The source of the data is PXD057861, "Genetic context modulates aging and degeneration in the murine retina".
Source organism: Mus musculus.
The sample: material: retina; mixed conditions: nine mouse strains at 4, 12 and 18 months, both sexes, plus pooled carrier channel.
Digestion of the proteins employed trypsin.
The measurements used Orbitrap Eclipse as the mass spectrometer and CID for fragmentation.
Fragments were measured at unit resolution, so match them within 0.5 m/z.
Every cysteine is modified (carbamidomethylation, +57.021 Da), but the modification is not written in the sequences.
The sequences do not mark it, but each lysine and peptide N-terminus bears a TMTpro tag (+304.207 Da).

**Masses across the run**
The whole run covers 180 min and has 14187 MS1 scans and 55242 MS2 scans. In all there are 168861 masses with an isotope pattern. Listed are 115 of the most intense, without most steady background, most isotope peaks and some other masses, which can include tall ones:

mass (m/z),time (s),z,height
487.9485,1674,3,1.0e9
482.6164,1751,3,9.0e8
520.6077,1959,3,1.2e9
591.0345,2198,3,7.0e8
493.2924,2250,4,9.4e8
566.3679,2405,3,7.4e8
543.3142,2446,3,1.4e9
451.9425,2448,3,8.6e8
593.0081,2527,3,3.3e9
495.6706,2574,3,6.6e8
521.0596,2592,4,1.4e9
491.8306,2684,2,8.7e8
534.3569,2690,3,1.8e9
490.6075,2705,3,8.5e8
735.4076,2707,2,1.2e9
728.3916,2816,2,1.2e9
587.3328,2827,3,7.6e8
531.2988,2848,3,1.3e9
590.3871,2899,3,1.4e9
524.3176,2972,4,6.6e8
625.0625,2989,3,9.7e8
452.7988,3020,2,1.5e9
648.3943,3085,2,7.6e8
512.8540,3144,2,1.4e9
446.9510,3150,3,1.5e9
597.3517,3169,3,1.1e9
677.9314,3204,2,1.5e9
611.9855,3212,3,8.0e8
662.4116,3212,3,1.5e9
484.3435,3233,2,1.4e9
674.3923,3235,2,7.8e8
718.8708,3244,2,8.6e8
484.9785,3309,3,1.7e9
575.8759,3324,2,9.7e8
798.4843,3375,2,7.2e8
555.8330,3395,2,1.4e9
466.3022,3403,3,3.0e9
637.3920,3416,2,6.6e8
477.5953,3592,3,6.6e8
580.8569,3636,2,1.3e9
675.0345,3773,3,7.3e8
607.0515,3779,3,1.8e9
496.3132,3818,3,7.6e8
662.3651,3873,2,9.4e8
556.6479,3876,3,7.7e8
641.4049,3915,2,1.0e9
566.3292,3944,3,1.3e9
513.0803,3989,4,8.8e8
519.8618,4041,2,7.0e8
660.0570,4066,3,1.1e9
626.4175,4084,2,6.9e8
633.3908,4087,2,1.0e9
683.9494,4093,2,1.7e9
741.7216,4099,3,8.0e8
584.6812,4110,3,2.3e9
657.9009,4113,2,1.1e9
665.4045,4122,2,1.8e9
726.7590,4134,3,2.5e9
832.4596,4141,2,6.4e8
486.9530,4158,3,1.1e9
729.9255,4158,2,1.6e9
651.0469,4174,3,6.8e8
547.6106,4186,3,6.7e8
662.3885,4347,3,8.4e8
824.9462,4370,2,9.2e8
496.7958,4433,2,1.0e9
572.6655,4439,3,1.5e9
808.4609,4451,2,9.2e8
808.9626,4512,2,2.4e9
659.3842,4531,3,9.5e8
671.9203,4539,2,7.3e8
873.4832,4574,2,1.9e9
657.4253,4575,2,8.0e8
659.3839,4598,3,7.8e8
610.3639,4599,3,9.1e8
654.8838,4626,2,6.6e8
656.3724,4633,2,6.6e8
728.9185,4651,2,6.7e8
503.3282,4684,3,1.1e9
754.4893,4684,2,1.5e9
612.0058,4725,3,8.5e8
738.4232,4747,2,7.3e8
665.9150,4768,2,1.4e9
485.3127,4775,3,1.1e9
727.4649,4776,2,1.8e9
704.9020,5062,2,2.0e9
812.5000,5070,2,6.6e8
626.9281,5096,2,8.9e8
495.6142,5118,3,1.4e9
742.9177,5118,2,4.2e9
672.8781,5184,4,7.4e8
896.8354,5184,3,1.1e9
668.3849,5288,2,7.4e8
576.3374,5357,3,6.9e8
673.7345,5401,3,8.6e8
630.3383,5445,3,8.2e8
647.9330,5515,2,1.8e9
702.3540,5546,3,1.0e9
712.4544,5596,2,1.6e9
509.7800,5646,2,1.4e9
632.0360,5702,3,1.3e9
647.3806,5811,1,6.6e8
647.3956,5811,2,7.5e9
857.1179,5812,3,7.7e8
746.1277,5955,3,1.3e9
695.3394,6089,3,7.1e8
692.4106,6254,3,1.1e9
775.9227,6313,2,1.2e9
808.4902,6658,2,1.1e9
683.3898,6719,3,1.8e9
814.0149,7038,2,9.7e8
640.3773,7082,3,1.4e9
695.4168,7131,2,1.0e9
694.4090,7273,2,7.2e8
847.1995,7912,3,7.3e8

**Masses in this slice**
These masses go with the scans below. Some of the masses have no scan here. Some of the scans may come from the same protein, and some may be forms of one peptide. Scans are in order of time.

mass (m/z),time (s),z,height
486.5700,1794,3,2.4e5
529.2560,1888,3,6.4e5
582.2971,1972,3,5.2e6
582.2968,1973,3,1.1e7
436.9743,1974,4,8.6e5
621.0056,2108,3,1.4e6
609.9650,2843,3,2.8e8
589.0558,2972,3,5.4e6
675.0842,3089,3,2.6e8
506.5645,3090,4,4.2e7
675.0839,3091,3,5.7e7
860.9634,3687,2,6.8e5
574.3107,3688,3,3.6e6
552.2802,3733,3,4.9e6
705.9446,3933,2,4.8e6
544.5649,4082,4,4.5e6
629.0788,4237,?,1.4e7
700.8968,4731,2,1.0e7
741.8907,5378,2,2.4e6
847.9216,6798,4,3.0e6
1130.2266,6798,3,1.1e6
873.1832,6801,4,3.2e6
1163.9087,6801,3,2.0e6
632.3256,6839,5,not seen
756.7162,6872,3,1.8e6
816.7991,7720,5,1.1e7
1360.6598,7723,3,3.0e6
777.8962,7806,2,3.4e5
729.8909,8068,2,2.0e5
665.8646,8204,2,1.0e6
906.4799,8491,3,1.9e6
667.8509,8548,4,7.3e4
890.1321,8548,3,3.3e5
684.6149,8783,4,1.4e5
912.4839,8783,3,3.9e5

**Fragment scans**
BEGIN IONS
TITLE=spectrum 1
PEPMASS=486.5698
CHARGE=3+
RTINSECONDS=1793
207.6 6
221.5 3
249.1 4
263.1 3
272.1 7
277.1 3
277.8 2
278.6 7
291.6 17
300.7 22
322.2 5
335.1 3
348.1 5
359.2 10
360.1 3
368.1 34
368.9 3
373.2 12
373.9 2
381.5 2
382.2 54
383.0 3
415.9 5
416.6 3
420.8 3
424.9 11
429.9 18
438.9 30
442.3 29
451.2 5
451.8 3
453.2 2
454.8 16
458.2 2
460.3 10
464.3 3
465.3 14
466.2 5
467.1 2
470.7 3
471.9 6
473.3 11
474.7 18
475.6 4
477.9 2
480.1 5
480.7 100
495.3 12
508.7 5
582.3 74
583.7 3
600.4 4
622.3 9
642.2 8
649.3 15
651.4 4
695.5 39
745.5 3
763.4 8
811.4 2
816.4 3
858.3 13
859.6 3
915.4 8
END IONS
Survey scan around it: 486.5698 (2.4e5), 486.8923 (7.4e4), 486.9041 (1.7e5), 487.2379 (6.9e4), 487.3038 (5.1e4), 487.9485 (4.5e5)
Assignments:
y(2) +CR: 335.1
y(3) +C: 495.3
y(4) +S: 582.3
y(4)++: 291.6
y(5) +L: 695.5
y(6) +Y: 858.3
y(7) +G: 915.4
y(7)++: 458.2
b(1) +H: 442.3
b(3) +TG: 600.4
b(3)++: 300.7
b(4) +Y: 763.4
b(4)++: 382.2
b(5)++ +L: 438.9
b(4)-H2O++: 373.2
b(6)-H2O++: 473.3
y(6)++ or b(5)-H2O++: 429.9
prec-H2O+++: 480.7
Top hit: HTGYLSCCR (secure)
Protein: Guanine nucleotide-binding protein G(I)/G(S)/G(T) subunit beta-1 (Gnb1, P62874) (or a close relative)

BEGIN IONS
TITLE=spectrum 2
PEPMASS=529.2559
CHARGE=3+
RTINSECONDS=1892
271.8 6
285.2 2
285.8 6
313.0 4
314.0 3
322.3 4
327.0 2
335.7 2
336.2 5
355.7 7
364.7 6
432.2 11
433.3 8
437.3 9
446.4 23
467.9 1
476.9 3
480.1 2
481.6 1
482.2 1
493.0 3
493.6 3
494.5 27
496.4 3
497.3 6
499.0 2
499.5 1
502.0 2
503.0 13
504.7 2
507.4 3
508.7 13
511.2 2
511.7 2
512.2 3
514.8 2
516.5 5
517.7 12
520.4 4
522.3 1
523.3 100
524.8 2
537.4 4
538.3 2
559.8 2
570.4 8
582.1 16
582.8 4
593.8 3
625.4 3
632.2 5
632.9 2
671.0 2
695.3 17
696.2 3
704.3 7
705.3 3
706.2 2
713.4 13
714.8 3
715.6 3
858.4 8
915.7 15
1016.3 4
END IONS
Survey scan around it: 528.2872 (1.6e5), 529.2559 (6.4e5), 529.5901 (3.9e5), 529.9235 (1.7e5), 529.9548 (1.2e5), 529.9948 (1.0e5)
Relative to scan 1, this peptide measures about 128.06 Da heavier. The peaks in common include scan 1's y(4), y(5) and y(6). Moved by the same mass, divided by the ion's charge: that scan's b(1) to 570.4 (b(3) here), b(3)++ to 364.7 (b(5)++ here), b(4)++ to 446.4 (b(6)++ here), b(5)++ to 503.0 (b(7)++ here).
Assignments:
y(4): 582.1
y(5) +L: 695.3
y(6) +Y: 858.4
y(8)++ +TG: 508.7
b(3) +AGH: 570.4
b(3)++: 285.8
b(4)++ +T: 336.2
b(5)++ +G: 364.7
b(6)++ +Y: 446.4
b(7)++ +L: 503.0
b(6)-H2O++: 437.3
prec-H2O+++: 523.3
y(5) iso1: 696.2
Top hit: AGHTGYLSCCR (secure)
Protein: Guanine nucleotide-binding protein G(I)/G(S)/G(T) subunit beta-1 (Gnb1, P62874)

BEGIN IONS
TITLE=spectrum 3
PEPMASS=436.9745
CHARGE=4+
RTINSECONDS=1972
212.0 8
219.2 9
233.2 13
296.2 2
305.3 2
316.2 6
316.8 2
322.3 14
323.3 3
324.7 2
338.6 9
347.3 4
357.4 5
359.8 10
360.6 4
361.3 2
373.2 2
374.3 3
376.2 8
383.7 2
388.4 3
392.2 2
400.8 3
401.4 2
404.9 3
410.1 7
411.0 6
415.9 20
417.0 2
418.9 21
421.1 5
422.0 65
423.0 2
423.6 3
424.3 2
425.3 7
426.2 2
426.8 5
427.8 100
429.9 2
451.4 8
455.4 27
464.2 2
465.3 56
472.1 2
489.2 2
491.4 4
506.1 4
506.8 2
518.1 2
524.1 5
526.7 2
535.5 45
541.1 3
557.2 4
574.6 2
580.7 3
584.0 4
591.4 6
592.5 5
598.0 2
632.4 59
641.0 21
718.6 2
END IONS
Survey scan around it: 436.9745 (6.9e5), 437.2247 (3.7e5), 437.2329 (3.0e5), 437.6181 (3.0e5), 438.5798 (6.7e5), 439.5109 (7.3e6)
Assignments:
y(1) +K: 451.4
y(5)++: 455.4
y(6)++ +C: 535.5
y(8)++ +PN: 641.0
y(8)+++: 427.8
b(1) +C: 465.3
b(1)++: 233.2
b(3)++ +PN: 338.6
b(4)++ +C: 418.9
Top hit: CPNCGTHYK (secure)
Protein: Cytochrome c oxidase subunit 5B, mitochondrial (Cox5b, P19536)

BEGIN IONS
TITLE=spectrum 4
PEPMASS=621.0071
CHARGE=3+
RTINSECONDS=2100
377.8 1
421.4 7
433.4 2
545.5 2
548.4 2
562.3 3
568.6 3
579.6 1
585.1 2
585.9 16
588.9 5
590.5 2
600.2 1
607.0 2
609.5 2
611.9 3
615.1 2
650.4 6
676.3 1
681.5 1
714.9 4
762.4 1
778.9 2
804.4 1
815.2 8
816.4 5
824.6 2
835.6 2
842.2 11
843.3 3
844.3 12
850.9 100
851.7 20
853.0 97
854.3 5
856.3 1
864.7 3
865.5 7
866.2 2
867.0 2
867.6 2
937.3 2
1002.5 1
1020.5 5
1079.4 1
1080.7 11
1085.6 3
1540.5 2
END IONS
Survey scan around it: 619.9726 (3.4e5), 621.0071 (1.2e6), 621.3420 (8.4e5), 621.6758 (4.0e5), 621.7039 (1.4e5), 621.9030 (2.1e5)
Assignments:
y(4)++: 421.4
y(9)++: 650.4
y(10)++ +E: 714.9
b(2) +QE: 562.3
b(5) +GGQ: 804.4
b(7) +SE: 1020.5
b(10)++ +SFK: 844.3
Top hit: QEGGQSESFKR (probable)
Protein: Probable ATP-dependent RNA helicase DDX46 (Ddx46, Q569Z5)

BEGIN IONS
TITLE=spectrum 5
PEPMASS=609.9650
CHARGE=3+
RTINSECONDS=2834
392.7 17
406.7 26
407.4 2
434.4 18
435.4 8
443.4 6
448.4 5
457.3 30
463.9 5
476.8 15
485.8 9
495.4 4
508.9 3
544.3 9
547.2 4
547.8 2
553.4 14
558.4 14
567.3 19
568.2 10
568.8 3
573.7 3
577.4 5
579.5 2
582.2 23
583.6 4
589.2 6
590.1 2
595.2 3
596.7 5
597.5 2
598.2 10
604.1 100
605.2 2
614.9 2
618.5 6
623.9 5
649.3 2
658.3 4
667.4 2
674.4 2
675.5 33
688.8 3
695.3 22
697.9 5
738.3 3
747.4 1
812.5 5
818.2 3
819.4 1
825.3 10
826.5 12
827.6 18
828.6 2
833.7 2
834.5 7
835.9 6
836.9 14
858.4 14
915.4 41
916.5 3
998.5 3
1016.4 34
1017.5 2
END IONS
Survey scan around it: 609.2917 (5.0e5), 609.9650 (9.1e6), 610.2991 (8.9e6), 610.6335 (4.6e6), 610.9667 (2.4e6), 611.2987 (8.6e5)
Compared with scan 2, this peptide measures about 242.13 Da heavier. Recurring here: that scan's y(4), y(5), y(6) and y(8)++. Moved by the same mass, divided by the ion's charge: scan 2's b(3) to 812.5 (b(5) here), b(3)++ to 406.7 (b(5)++ here), b(4)++ to 457.3 (b(6)++ here), b(5)++ to 485.8 (b(7)++ here), b(6)++ to 567.3 (b(8)++ here).
Assignments:
y(4): 582.2
y(5) +L: 695.3
y(6) +Y: 858.4
y(7) +G: 915.4
y(8) +T: 1016.4
y(8)++: 508.9
y(9)++ +H: 577.4
y(12)++ +LAG: 697.9
b(3) +ELA: 618.5
b(4) +G: 675.5
b(5) +H: 812.5
b(5)++: 406.7
b(6)++ +T: 457.3
b(7)++ +G: 485.8
b(8)++ +Y: 567.3
b(9)++ +L: 623.9
b(10)++ +S: 667.4
b(12)++ +CC: 827.6
b(7)-H2O++: 476.8
b(8)-H2O++: 558.4
prec-H2O+++: 604.1
y(7) iso1: 916.5
y(8) iso1: 1017.5
Top hit: ELAGHTGYLSCCR (secure)
Protein: Guanine nucleotide-binding protein G(I)/G(S)/G(T) subunit beta-1 (Gnb1, P62874)

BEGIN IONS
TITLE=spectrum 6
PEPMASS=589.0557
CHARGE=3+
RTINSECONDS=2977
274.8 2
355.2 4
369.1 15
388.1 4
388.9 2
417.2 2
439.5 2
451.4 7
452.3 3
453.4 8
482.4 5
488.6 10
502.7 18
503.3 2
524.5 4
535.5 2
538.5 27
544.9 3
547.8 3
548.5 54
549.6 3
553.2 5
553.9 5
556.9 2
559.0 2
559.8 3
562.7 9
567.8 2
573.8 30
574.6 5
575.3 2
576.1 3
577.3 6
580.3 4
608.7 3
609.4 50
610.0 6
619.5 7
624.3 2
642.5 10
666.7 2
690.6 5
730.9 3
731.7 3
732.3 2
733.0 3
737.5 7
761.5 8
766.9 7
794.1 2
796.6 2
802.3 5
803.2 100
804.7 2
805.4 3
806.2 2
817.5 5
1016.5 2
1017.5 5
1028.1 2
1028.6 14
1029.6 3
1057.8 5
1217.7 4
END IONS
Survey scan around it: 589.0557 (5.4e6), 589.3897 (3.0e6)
Assignments:
y(1) +K: 451.4
y(2) +P: 548.5
y(3) +A: 619.5
y(4) +A: 690.6
y(5) +A: 761.5
y(8) +PAV: 1028.6
b(1) +K: 737.5
b(1)++: 369.1
b(3)++ +PA: 453.4
b(4)++ +V: 502.7
b(5)++ +A: 538.5
b(6)++ +A: 573.8
b(7) +A: 1217.7
b(7)++: 609.4
b(2)-NH3: 817.5
b(5)-H2O: 1057.8
y(1) iso1: 452.3
y(2) iso1: 549.6
y(8) iso1: 1029.6
Top hit: KPAVAAAPK (secure)
Protein: Alpha-crystallin B chain (Cryab, P23927)

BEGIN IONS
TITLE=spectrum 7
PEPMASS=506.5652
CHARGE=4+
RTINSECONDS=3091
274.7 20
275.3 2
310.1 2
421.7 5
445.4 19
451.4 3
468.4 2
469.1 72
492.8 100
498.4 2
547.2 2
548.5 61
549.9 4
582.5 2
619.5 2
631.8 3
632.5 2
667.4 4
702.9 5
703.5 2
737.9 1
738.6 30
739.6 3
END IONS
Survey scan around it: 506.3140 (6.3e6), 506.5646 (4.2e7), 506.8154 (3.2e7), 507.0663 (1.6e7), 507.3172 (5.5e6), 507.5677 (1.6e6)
Relative to scan 6, this peptide measures about 258.09 Da heavier. The peaks in common include scan 6's y(1), y(2) and y(3). Shifted by that mass, divided by the ion's charge: that scan's b(1)++ to 498.4 (b(3)++ here), b(4)++ to 631.8 (b(6)++ here), b(5)++ to 667.4 (b(7)++ here), b(6)++ to 702.9 (b(8)++ here), b(7)++ to 738.6 (b(9)++ here).
Assignments:
y(1) +K: 451.4
y(2) +P: 548.5
y(2)++: 274.7
y(3) +A: 619.5
b(3)++ +EEK: 498.4
b(6)++ +PAV: 631.8
b(7)++ +A: 667.4
b(8)++ +A: 702.9
b(9)++ +A: 738.6
Top hit: EEKPAVAAAPK (secure)
Protein: Alpha-crystallin B chain (Cryab, P23927)

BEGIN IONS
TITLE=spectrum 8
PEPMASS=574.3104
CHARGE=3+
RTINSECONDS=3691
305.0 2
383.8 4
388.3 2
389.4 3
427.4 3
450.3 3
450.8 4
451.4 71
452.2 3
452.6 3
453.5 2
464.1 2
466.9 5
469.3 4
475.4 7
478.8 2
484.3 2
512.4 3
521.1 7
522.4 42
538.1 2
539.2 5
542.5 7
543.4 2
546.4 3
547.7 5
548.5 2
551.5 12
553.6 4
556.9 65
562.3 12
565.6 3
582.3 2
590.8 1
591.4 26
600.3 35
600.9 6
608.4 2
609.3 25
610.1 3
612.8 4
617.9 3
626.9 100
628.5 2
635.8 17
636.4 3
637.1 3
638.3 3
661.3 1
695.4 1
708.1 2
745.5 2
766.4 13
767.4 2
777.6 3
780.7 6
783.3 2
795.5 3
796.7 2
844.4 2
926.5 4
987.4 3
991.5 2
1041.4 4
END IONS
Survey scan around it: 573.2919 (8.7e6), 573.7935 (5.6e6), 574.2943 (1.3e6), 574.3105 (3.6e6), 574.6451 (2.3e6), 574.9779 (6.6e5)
Assignments:
y(1) +K: 451.4
y(2) +A: 522.4
y(3) +S: 609.3
y(5) +DA: 795.5
y(8)++ +GAC: 542.5
b(2) +FV: 551.5
b(5) +SGA: 766.4
b(5)++: 383.8
b(6) +C: 926.5
b(7) +D: 1041.4
b(8)++ +A: 556.9
b(9)++ +S: 600.3
b(10)-H2O++: 626.9
y(3)-H2O or b(9)-H2O++: 591.4
b(10)++ or y(10)++: 635.8
b(5) iso1: 767.4
y(5) iso1: 796.7
Top hit: FVSGACDASAK (secure)
Protein: Guanine nucleotide-binding protein G(I)/G(S)/G(T) subunit beta-1 (Gnb1, P62874)

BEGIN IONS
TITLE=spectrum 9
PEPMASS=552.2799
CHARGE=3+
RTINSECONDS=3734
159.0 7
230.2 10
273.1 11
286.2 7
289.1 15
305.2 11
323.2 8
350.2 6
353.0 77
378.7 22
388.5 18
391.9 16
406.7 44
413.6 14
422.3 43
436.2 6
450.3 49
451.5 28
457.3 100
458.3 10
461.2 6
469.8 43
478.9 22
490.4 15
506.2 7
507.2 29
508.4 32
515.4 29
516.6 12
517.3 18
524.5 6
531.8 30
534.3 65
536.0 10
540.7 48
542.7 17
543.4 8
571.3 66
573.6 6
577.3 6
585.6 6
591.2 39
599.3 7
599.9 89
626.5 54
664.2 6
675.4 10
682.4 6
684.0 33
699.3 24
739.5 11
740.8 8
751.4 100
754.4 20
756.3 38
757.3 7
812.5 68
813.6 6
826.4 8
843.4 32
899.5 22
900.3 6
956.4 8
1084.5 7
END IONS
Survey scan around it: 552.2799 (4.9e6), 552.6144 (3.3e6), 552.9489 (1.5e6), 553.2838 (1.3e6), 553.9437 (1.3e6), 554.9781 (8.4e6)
Assignments:
y(2) +NR: 289.1
y(4) +PA: 457.3
y(5) +N: 571.3
y(5)++: 286.2
y(6) +Q: 699.3
y(6)++: 350.2
y(7) +G: 756.3
y(7)++: 378.7
y(8) +S: 843.4
y(8)++: 422.3
y(9)++ +W: 515.4
b(3) +SSF: 626.5
b(4) +W: 812.5
b(5) +S: 899.5
b(6) +G: 956.4
b(6)++: 478.9
b(7) +Q: 1084.5
b(7)++: 542.7
b(8)++ +N: 599.9
b(10)++ +PA: 684.0
b(11)++ +N: 740.8
y(6)-NH3: 682.4
b(2)-H2O: 461.2
b(6)-H2O++: 469.8
immonium W: 159.0
y(4) iso1: 458.3
y(7) iso1: 757.3
b(4) iso1: 813.6
b(5) iso1: 900.3
Top hit: SSFWSGQNPANR (secure)
Protein: ABC transporter A subfamily member, A8a (Abca8a, A4PBQ7)

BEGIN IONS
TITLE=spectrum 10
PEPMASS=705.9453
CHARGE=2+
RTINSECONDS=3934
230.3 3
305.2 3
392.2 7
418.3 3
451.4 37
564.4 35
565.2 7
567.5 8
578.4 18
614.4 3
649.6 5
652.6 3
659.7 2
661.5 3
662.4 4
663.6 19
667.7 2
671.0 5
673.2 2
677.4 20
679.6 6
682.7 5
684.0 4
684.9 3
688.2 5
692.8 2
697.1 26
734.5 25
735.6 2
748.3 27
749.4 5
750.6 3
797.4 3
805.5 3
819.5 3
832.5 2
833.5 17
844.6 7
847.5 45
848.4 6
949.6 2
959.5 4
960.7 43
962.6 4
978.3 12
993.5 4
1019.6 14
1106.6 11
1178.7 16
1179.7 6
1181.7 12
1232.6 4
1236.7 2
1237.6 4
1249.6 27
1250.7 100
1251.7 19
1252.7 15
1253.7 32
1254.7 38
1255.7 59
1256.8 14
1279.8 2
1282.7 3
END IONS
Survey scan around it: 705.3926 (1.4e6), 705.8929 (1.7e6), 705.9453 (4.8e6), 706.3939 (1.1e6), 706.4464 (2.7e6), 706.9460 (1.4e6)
Assignments:
y(1) +K: 451.4
y(2) +L: 564.4
y(3) +V: 663.6
y(4) +A: 734.5
y(5) +V: 833.5
y(6) +E: 962.6
y(7) +G: 1019.6
b(1) +S: 392.2
b(3) +GE: 578.4
b(4) +V: 677.4
b(5) +A: 748.3
b(6) +V: 847.5
b(7) +L: 960.7
a(6): 819.5
prec-H2O++: 697.1
y(2) iso1: 565.2
y(4) iso1: 735.6
b(5) iso1: 749.4
b(6) iso1: 848.4
Top hit: SGEVAVLK (secure)
Protein: ADP-ribose glycohydrolase OARD1 (Oard1, Q8R5F3)

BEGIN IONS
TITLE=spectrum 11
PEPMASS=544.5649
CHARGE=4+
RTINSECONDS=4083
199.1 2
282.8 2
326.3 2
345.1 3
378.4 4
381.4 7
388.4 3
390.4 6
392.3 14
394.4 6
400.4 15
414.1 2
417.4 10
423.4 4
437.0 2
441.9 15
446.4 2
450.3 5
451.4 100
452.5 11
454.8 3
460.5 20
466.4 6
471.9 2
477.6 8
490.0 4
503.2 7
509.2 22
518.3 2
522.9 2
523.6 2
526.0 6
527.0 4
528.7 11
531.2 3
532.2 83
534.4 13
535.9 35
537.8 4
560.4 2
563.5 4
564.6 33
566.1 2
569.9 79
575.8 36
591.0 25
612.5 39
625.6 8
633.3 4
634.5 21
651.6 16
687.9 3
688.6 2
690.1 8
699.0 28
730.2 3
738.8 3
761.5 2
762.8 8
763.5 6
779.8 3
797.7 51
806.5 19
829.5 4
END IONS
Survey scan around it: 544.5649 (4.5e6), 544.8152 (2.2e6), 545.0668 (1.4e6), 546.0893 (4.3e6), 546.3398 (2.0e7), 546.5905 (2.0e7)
Assignments:
y(1) +K: 451.4
y(2) +L: 564.6
y(3) +S: 651.6
y(4) +Q: 779.8
b(6)++: 392.3
b(7)++ +V: 441.9
b(8)++ +A: 477.6
b(9)++ +N: 534.4
b(10)++ +L: 591.0
b(12)++ +SE: 699.0
b(13)++ +Q: 762.8
b(14)++ +S: 806.5
b(12)-H2O++: 690.1
b(14)-H2O++: 797.7
b(11)++ or y(3)-NH3: 634.5
y(1) iso1: 452.5
Top hit: HGGGGIVANLSEQSLK (secure)
Protein: Protein phosphatase 1 regulatory subunit 7 (Ppp1r7, Q3UM45)

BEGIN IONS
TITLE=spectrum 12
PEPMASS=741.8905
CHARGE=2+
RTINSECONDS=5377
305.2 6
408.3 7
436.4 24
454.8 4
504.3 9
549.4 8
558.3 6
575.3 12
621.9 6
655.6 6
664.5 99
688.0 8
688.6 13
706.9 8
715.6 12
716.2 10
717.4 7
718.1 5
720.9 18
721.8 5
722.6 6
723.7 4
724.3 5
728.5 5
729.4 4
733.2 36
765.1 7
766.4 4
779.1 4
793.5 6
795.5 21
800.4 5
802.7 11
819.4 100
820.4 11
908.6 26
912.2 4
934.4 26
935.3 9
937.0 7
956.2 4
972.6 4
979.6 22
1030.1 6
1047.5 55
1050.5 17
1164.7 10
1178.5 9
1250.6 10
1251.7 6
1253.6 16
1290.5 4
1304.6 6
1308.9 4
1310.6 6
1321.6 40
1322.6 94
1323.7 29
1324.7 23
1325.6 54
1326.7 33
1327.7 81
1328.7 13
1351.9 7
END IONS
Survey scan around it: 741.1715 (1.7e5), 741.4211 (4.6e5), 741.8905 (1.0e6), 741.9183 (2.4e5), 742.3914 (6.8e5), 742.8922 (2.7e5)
Assignments:
y(5): 504.3
y(6) +A: 575.3
y(7) +L: 688.6
y(8) +M: 819.4
y(9) +D: 934.4
y(10) +I: 1047.5
b(1) +M: 436.4
b(2) +I: 549.4
b(3) +D: 664.5
b(4) +M: 795.5
b(5) +L: 908.6
b(6) +A: 979.6
b(7) +A: 1050.5
b(8) +N: 1164.7
b(9) +S: 1251.7
y(6)-NH3: 558.3
a(1): 408.3
prec-H2O++: 733.2
y(8) iso1: 820.4
y(9) iso1: 935.3
Top hit: MIDMLAANSGR (secure)
Protein: Probable ATP-dependent RNA helicase DDX46 (Ddx46, Q569Z5)

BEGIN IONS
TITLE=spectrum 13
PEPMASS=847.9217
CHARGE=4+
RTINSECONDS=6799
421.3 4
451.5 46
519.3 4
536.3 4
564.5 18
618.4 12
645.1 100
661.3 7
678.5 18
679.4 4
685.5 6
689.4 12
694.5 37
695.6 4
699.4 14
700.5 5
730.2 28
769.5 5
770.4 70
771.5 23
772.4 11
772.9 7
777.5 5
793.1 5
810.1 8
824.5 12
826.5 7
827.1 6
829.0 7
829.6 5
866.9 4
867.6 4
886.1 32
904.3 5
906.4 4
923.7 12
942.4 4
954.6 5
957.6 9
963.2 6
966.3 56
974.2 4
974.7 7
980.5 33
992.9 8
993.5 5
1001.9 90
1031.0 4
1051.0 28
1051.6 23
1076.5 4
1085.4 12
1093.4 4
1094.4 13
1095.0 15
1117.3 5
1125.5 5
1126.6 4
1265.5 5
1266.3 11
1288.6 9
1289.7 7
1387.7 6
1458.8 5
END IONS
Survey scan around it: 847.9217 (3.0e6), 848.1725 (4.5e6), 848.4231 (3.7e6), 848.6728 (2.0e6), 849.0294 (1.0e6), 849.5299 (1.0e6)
Assignments:
y(1) +K: 451.5
y(2) +L: 564.5
y(3) +N: 678.5
y(4)++ +Y: 421.3
y(11)++: 829.0
y(13)++ +GG: 886.1
y(14)++ +C: 966.3
y(15)++ +A: 1001.9
y(16)++ +V: 1051.0
b(2) +CA: 536.3
b(3) +Y: 699.4
b(4) +A: 770.4
b(5) +P: 867.6
b(8) +SGN: 1125.5
b(9) +Y: 1288.6
b(9)++: 645.1
b(10) +V: 1387.7
b(10)++: 694.5
b(11) +A: 1458.8
b(12)++ +C: 810.1
b(14)++ +GG: 866.9
b(15)++ +L: 923.7
b(18)++ +DNI: 1094.4
y(4)-NH3: 824.5
b(7)-H2O: 993.5
b(16)++ or b(24)+++: 980.5
y(3) iso1: 679.4
b(3) iso1: 700.5
b(4) iso1: 771.5
b(8) iso1: 1126.6
b(9) iso1: 1289.7
Top hit: CAYAPSGNYVACGGLDNICSIYNLK (secure)
Protein: Guanine nucleotide-binding protein G(I)/G(S)/G(T) subunit beta-1 (Gnb1, P62874) (or a close relative)

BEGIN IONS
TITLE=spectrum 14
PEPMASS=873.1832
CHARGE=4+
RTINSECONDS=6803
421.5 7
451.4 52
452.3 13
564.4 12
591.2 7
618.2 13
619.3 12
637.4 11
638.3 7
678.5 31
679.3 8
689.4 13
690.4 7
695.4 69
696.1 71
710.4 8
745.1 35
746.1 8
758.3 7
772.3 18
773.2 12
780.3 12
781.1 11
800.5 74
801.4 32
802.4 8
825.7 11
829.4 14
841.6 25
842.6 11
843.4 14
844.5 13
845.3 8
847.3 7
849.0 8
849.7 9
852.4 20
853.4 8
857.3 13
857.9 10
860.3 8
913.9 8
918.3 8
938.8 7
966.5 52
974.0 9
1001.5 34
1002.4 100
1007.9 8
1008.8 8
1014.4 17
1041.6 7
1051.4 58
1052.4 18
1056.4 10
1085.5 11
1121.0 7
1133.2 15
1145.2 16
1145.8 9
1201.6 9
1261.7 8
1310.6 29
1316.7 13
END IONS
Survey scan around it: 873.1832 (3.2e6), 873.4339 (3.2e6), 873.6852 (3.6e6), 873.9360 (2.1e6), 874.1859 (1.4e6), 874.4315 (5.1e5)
Relative to scan 13, the neutral mass is about 101.05 Da heavier. Recurring here: scan 13's y(1), y(2), y(3), y(4)++, y(14)++, y(15)++ and y(16)++. Moved by the same mass, divided by the ion's charge: scan 13's b(2) to 637.4 (b(3) here), b(3) to 800.5 (b(4) here), b(9)++ to 695.4 (b(10)++ here), b(10)++ to 745.1 (b(11)++ here), b(15)++ to 974.0 (b(16)++ here).
Assignments:
y(1) +K: 451.4
y(2) +L: 564.4
y(3) +N: 678.5
y(4) +Y: 841.6
y(4)++: 421.5
y(6) +SI: 1041.6
y(7) +C: 1201.6
y(14)++: 966.5
y(15)++ +A: 1001.5
y(16)++ +V: 1051.4
y(20)++: 1261.7
y(21)++ +P: 1310.6
b(3) +TCA: 637.4
b(4) +Y: 800.5
b(10)++: 695.4
b(11)++ +V: 745.1
b(16)++: 974.0
b(19)++ +DNI: 1145.2
y(1) iso1: 452.3
y(3) iso1: 679.3
b(4) iso1: 801.4
y(4) iso1: 842.6
Top hit: TCAYAPSGNYVACGGLDNICSIYNLK (secure)
Protein: Guanine nucleotide-binding protein G(I)/G(S)/G(T) subunit beta-1 (Gnb1, P62874) (or a close relative)

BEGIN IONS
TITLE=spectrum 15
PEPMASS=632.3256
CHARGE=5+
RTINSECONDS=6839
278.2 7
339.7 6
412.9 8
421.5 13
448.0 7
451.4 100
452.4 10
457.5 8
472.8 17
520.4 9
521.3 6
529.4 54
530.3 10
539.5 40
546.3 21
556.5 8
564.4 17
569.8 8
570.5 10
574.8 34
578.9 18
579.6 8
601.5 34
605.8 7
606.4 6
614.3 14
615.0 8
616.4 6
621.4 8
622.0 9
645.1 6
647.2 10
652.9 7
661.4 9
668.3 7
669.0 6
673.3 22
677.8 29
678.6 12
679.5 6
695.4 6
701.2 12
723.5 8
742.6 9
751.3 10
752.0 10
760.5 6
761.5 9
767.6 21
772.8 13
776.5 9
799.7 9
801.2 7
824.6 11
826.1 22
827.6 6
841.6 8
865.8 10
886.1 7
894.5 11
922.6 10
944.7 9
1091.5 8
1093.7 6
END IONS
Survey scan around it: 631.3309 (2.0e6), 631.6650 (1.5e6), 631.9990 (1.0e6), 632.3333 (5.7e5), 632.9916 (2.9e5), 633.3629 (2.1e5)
Against scan 13, this peptide measures about 231.07 Da lighter. Recurring here: scan 13's y(1), y(2), y(4)++ and y(13)++. Moved by the same mass, divided by the ion's charge: scan 13's b(4) to 539.5 (b(2) here), b(8) to 894.5 (b(6) here), b(9)++ to 529.4 (b(7)++ here), b(14)++ to 751.3 (b(12)++ here).
Assignments:
y(1) +K: 451.4
y(2) +L: 564.4
y(4) +YN: 841.6
y(4)++: 421.5
y(7)++ +CSI: 601.5
y(13)++: 886.1
b(2) +YA: 539.5
b(4) +PS: 723.5
b(6) +GN: 894.5
b(7)++ +Y: 529.4
b(12)++: 751.3
b(14)++ +LD: 865.8
b(15)++ +N: 922.6
y(4)-NH3: 824.6
b(12)-H2O++: 742.6
b(18)-H2O++: 1093.7
y(1) iso1: 452.4
Top hit: YAPSGNYVACGGLDNICSIYNLK (secure)
Protein: Guanine nucleotide-binding protein G(I)/G(S)/G(T) subunit beta-1 (Gnb1, P62874) (or a close relative)

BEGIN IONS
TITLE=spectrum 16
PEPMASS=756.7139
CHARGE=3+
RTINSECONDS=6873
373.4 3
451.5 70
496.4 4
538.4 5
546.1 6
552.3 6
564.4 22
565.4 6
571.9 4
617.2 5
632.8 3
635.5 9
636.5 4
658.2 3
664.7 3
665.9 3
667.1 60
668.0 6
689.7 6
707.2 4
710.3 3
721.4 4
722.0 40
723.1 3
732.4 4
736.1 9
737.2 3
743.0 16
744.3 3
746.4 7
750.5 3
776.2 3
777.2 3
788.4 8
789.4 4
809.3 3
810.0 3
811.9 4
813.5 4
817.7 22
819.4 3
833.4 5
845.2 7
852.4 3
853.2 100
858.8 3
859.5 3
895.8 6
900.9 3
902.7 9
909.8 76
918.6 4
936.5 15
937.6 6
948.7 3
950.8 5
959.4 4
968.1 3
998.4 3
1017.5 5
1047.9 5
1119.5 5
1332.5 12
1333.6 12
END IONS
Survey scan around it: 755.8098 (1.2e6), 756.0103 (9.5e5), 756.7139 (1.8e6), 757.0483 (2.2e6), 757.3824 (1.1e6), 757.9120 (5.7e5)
Assignments:
y(1) +K: 451.5
y(2) +L: 564.4
y(3) +A: 635.5
y(4) +D: 750.5
y(5) +W: 936.5
b(5): 959.4
b(6) +C: 1119.5
b(8) +NV: 1332.5
b(8)++: 667.1
b(10)++ +WD: 817.7
b(11)++ +A: 853.2
b(12)++ +L: 909.8
y(5)-H2O: 918.6
y(3) iso1: 636.5
y(5) iso1: 937.6
b(8) iso1: 1333.6
Top hit: YDDFNCNVWDALK (secure)
Protein: Guanine nucleotide-binding protein G(I)/G(S)/G(T) subunit beta-1 (Gnb1, P62874)

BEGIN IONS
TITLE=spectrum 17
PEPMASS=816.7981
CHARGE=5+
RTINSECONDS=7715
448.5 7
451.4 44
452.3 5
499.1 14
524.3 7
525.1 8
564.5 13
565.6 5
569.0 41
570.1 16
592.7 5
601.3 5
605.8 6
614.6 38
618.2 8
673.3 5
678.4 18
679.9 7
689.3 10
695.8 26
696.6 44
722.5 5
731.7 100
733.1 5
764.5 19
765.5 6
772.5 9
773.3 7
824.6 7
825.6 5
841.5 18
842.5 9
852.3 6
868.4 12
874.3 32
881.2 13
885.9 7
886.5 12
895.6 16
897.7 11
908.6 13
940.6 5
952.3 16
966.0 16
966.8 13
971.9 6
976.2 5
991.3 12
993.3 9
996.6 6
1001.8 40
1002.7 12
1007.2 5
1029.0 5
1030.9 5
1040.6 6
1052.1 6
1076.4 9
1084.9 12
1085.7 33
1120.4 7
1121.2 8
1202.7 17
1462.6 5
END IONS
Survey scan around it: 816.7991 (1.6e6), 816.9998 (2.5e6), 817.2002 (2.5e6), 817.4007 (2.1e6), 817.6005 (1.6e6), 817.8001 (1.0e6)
Against scan 14, this peptide measures about 590.25 Da heavier. Recurring here: that scan's y(1), y(2), y(3), y(4), y(14)++ and y(15)++.
Assignments:
y(1) +K: 451.4
y(2) +L: 564.5
y(3) +N: 678.4
y(4) +Y: 841.5
y(7)++ +CSI: 601.3
y(10)++ +DNI: 772.5
y(13)++ +GGL: 885.9
y(14)++ +C: 966.0
y(15)++ +A: 1001.8
b(4): 764.5
b(5) +M: 895.6
b(6) +T: 996.6
b(8)++ +CA: 614.6
y(1) iso1: 452.3
y(2) iso1: 565.6
b(4) iso1: 765.5
y(4) iso1: 842.5
Top hit: SSWVMTCAYAPSGNYVACGGLDNICSIYNLK (probable)
Protein: Guanine nucleotide-binding protein G(I)/G(S)/G(T) subunit beta-1 (Gnb1, P62874) (or a close relative)

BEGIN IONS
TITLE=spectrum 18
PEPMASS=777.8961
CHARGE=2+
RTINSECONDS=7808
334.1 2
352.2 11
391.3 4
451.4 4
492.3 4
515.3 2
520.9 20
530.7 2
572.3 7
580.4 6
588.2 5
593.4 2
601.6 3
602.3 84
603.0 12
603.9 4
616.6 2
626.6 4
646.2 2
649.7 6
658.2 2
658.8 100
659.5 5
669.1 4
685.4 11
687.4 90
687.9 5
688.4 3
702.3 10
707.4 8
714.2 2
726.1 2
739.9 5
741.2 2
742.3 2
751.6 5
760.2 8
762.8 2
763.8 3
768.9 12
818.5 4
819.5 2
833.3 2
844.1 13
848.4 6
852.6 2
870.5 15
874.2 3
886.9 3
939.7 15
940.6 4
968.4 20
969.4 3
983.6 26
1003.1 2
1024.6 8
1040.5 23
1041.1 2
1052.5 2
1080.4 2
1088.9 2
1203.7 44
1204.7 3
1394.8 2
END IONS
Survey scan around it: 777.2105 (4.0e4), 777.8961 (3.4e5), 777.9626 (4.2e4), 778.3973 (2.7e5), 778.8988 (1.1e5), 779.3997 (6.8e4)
Assignments:
y(3) +LGY: 352.2
y(4) +Y: 515.3
y(5) +G: 572.3
y(6) +L: 685.4
y(7) +Y: 848.4
b(3) +CLE: 707.4
b(4) +Y: 870.5
b(5) +L: 983.6
b(6) +G: 1040.5
b(7) +Y: 1203.7
prec-H2O++: 768.9
b(7) iso1: 1204.7
Top hit: CLEYLGYLGY (secure)
Protein: Mitochondrial Rho GTPase 1 (Rhot1, Q8BG51)

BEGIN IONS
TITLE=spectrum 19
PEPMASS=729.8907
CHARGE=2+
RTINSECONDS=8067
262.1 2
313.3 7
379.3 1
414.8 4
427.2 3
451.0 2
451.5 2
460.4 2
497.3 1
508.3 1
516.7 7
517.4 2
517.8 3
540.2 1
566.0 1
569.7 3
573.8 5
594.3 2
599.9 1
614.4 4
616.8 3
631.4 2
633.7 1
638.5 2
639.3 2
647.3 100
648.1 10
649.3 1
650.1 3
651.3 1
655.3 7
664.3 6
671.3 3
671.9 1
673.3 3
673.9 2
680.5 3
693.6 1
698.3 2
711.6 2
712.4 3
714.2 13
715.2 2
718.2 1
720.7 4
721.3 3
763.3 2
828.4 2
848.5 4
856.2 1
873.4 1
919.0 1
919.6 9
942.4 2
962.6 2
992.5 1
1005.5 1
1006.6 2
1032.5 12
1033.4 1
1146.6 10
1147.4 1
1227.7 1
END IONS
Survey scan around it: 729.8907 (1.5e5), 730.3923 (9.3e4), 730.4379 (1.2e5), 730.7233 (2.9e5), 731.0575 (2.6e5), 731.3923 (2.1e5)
Assignments:
y(2) +FF: 313.3
y(3) +N: 427.2
y(8): 942.4
b(2) +LV: 517.4
b(3) +N: 631.4
b(5) +GC: 848.5
b(6) +A: 919.6
b(7) +L: 1032.5
b(8) +N: 1146.6
b(3)-NH3: 614.4
b(4)-NH3: 671.3
b(7) iso1: 1033.4
Top hit: LVNGCALNFF (secure)
Protein: NADH dehydrogenase [ubiquinone] 1 alpha subcomplex subunit 8 (Ndufa8, Q9DCJ5)

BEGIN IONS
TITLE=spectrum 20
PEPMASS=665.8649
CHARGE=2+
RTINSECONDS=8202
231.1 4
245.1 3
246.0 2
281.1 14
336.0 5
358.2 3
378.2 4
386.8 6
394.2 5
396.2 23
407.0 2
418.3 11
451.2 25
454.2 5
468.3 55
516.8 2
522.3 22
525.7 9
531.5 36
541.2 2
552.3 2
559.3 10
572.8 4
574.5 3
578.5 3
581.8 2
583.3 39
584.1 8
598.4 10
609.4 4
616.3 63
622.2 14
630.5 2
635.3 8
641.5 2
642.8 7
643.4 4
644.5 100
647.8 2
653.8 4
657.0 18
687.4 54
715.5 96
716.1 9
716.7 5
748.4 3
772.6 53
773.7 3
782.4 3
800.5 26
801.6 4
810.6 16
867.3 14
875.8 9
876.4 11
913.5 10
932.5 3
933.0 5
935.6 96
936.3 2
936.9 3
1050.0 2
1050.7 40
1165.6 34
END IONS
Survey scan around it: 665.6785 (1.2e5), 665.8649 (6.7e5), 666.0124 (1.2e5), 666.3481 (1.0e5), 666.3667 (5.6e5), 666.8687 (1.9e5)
Assignments:
y(2) +DF: 281.1
y(3) +D: 396.2
y(4) +Y: 559.3
y(5) +G: 616.3
y(6) +A: 687.4
y(7) +L: 800.5
y(8) +L: 913.5
b(1) +L: 418.3
b(2) +L: 531.5
b(3) +L: 644.5
b(4) +A: 715.5
b(5) +G: 772.6
b(6) +Y: 935.6
b(7) +D: 1050.7
b(8) +D: 1165.6
y(3)-H2O: 378.2
y(4)-H2O: 541.2
y(7)-H2O: 782.4
prec-H2O++: 657.0
b(5) iso1: 773.7
y(7) iso1: 801.6
Top hit: LLLAGYDDF (secure)
Protein: Guanine nucleotide-binding protein G(I)/G(S)/G(T) subunit beta-1 (Gnb1, P62874) (or a close relative)

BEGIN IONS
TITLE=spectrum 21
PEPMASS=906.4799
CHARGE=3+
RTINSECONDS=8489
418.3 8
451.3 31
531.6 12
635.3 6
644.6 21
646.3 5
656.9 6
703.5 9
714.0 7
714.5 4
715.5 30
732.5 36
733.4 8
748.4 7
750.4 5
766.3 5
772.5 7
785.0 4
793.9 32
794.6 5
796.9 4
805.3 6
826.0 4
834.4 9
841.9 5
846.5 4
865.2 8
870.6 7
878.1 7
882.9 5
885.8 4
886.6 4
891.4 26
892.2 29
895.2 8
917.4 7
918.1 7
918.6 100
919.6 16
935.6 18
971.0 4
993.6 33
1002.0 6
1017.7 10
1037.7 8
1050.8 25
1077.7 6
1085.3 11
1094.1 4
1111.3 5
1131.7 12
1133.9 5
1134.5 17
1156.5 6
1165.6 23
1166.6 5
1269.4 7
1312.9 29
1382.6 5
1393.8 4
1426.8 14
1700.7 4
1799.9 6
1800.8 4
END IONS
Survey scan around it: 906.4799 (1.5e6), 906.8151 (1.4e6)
Against scan 16, the neutral mass is about 449.30 Da heavier. Shared peaks include scan 16's y(1). Shifted by that mass, divided by the ion's charge: that scan's b(11)++ to 1077.7 (b(16)++ here), b(12)++ to 1134.5 (b(17)++ here).
Assignments:
y(1) +K: 451.3
y(4) +D[Dehydrated]AL: 732.5
y(5) +W: 918.6
y(6) +V: 1017.7
y(7) +N: 1131.7
y(8)++ +C: 646.3
y(9)++ +N: 703.5
y(11)++ +DF: 834.4
y(12)++ +D: 892.2
y(14)++ +GY: 1002.0
y(15)++ +A: 1037.7
y(16)++ +L: 1094.1
b(1) +L: 418.3
b(2) +L: 531.6
b(3) +L: 644.6
b(5) +AG: 772.5
b(6) +Y: 935.6
b(7) +D: 1050.8
b(8) +D: 1165.6
b(9) +F: 1312.9
b(9)++: 656.9
b(10) +N: 1426.8
b(10)++: 714.0
b(11)++ +C: 793.9
b(12) +N: 1700.7
b(13) +V: 1799.9
b(14)++ +W: 993.6
b(16)++ +D[Dehydrated]A: 1077.7
b(17)++ +L: 1134.5
y(4)-H2O: 714.5
y(16)-H2O++: 1085.3
b(11)-H2O++: 785.0
b(12)-H2O++: 841.9
b(4) or y(4)-NH3: 715.5
y(4) iso1: 733.4
y(5) iso1: 919.6
b(8) iso1: 1166.6
b(13) iso1: 1800.8
Top hit: LLLAGYDDFNCNVWD[Dehydrated]ALK (probable)
Protein: Guanine nucleotide-binding protein G(I)/G(S)/G(T) subunit beta-1 (Gnb1, P62874)

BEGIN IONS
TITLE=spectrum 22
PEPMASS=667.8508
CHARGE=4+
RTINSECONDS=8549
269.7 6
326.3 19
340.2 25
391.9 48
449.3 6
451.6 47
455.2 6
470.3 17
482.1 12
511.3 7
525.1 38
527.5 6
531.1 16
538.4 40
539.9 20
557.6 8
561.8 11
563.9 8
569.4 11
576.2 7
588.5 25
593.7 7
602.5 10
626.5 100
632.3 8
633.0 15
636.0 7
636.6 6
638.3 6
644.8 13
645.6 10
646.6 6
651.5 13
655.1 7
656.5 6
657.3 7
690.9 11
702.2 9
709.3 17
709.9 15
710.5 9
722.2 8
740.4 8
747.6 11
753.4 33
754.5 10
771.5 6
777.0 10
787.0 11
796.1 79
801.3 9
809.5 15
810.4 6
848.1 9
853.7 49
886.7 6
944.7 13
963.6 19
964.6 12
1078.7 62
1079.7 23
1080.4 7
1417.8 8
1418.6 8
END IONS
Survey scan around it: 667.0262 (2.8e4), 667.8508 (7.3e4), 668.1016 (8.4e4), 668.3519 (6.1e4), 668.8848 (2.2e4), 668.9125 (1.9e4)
Assignments:
y(1) +K: 451.6
y(2) +S: 538.4
y(2)++: 269.7
y(4)++ +PF: 391.9
y(5)++ +D: 449.3
y(8)++ +PEQ: 626.5
y(9)++ +E: 690.9
y(10)++ +L: 747.6
y(11)++ +P: 796.1
y(12)++ +D: 853.7
b(2) +WF: 638.3
b(3) +D: 753.4
b(5) +PL: 963.6
b(6) +D: 1078.7
b(6)++: 539.9
b(7)++ +P: 588.5
b(8)++ +L: 644.8
b(9) +E: 1417.8
b(9)++: 709.3
b(12)++ +PEQ: 886.7
y(11)-H2O++: 787.0
b(8)-H2O++: 636.0
b(3) iso1: 754.5
b(5) iso1: 964.6
b(6) iso1: 1079.7
Top hit: WFDPLDPLEPEQDPFSK (secure)
Protein: Signal-induced proliferation-associated 1-like protein 3 (Sipa1l3, G3X9J0)

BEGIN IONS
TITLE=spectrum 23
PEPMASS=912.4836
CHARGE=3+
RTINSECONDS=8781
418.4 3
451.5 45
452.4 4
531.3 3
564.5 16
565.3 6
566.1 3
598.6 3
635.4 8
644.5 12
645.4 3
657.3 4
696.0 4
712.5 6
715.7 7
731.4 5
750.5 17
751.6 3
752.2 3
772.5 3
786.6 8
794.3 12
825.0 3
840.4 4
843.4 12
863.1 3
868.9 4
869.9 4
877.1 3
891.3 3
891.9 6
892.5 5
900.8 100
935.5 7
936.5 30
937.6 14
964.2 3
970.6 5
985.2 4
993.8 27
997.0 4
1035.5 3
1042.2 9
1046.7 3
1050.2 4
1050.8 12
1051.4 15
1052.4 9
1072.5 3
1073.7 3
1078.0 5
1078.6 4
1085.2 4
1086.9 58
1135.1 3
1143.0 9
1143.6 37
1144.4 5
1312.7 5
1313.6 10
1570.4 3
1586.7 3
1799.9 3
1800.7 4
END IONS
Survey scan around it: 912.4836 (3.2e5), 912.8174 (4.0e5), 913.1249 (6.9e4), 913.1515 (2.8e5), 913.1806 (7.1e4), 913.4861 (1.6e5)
Relative to scan 21, the neutral mass is about 18.01 Da heavier. The peaks in common include scan 21's b(5), b(6), b(7), b(9), b(11)++, b(13), b(14)++ and y(1). Moved by the same mass, divided by the ion's charge: that scan's b(16)++ to 1086.9, b(17)++ to 1143.6, y(4) to 750.5, y(5) to 936.5, y(6) to 1035.5.
Assignments:
y(1) +K: 451.5
y(2) +L: 564.5
y(3) +A: 635.4
y(4) +D: 750.5
y(5) +W: 936.5
y(6) +V: 1035.5
y(9)++ +NCN: 712.5
y(11)++ +DF: 843.4
y(12) +D: 1800.7
y(15)++ +AGY: 1046.7
b(1) +L: 418.4
b(2) +L: 531.3
b(3) +L: 644.5
b(4) +A: 715.7
b(5) +G: 772.5
b(6) +Y: 935.5
b(7) +D: 1050.8
b(9) +DF: 1312.7
b(11) +NC: 1586.7
b(11)++: 794.3
b(13) +NV: 1799.9
b(14)++ +W: 993.8
b(15)++ +D: 1051.4
b(16)++ +A: 1086.9
b(17)++ +L: 1143.6
b(15)-H2O++: 1042.2
b(13)++ or y(12)++: 900.8
y(1) iso1: 452.4
y(2) iso1: 565.3
b(3) iso1: 645.4
y(4) iso1: 751.6
y(5) iso1: 937.6
Top hit: LLLAGYDDFNCNVWDALK (secure)
Protein: Guanine nucleotide-binding protein G(I)/G(S)/G(T) subunit beta-1 (Gnb1, P62874)

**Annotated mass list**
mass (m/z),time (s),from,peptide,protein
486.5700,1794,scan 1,HTGYLSCCR,Gnb1 (or a close relative)
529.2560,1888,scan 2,AGHTGYLSCCR,Gnb1
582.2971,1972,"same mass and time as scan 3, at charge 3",CPNCGTHYK,Cox5b
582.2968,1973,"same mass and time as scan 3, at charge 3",CPNCGTHYK,Cox5b
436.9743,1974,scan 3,CPNCGTHYK,Cox5b
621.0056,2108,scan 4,QEGGQSESFKR,Ddx46
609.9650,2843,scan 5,ELAGHTGYLSCCR,Gnb1
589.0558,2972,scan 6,KPAVAAAPK,Cryab
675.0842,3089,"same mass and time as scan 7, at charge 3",EEKPAVAAAPK,Cryab
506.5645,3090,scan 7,EEKPAVAAAPK,Cryab
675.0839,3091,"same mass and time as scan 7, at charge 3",EEKPAVAAAPK,Cryab
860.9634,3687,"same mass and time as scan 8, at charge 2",FVSGACDASAK,Gnb1
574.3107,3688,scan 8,FVSGACDASAK,Gnb1
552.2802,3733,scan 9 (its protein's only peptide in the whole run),SSFWSGQNPANR,Abca8a (rests on one peptide)
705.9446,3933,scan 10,SGEVAVLK,Oard1
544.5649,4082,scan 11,HGGGGIVANLSEQSLK,Ppp1r7
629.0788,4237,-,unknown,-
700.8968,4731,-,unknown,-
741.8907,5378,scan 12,MIDMLAANSGR,Ddx46
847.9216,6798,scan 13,CAYAPSGNYVACGGLDNICSIYNLK,Gnb1 (or a close relative)
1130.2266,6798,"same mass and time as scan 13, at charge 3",CAYAPSGNYVACGGLDNICSIYNLK,Gnb1 (or a close relative)
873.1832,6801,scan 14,TCAYAPSGNYVACGGLDNICSIYNLK,Gnb1 (or a close relative)
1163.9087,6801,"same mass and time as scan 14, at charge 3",TCAYAPSGNYVACGGLDNICSIYNLK,Gnb1 (or a close relative)
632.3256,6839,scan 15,YAPSGNYVACGGLDNICSIYNLK,Gnb1 (or a close relative)
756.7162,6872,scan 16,YDDFNCNVWDALK,Gnb1
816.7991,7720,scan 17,SSWVMTCAYAPSGNYVACGGLDNICSIYNLK,Gnb1 (or a close relative)
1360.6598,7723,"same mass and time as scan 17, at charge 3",SSWVMTCAYAPSGNYVACGGLDNICSIYNLK,Gnb1 (or a close relative)
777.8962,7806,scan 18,CLEYLGYLGY,Rhot1
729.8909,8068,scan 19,LVNGCALNFF,Ndufa8
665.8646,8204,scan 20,LLLAGYDDF,Gnb1 (or a close relative)
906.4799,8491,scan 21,LLLAGYDDFNCNVWD[Dehydrated]ALK,Gnb1
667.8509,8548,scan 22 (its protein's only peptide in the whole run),WFDPLDPLEPEQDPFSK,Sipa1l3 (rests on one peptide)
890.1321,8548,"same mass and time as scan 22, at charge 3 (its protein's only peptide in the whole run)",WFDPLDPLEPEQDPFSK,Sipa1l3 (rests on one peptide)
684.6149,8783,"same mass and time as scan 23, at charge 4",LLLAGYDDFNCNVWDALK,Gnb1
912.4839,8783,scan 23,LLLAGYDDFNCNVWDALK,Gnb1

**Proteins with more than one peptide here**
- Scans 1, 2, 5, 8, 13, 14, 15, 16, 17, 20, 21 and 23: 11 peptides of Guanine nucleotide-binding protein G(I)/G(S)/G(T) subunit beta-1 (Gnb1, P62874). These scans cover residues 97-127, 138-150, 199-209 and 284-301 of its 340 residues. 6 of the peptides could also come from a close relative.
- Scans 4 and 12: 2 peptides of Probable ATP-dependent RNA helicase DDX46 (Ddx46, Q569Z5). These scans cover residues 506-516 and 922-932 of its 1032 residues.
- Scans 6 and 7: 2 peptides of Alpha-crystallin B chain (Cryab, P23927). These scans cover residues 164-174 of its 175 residues.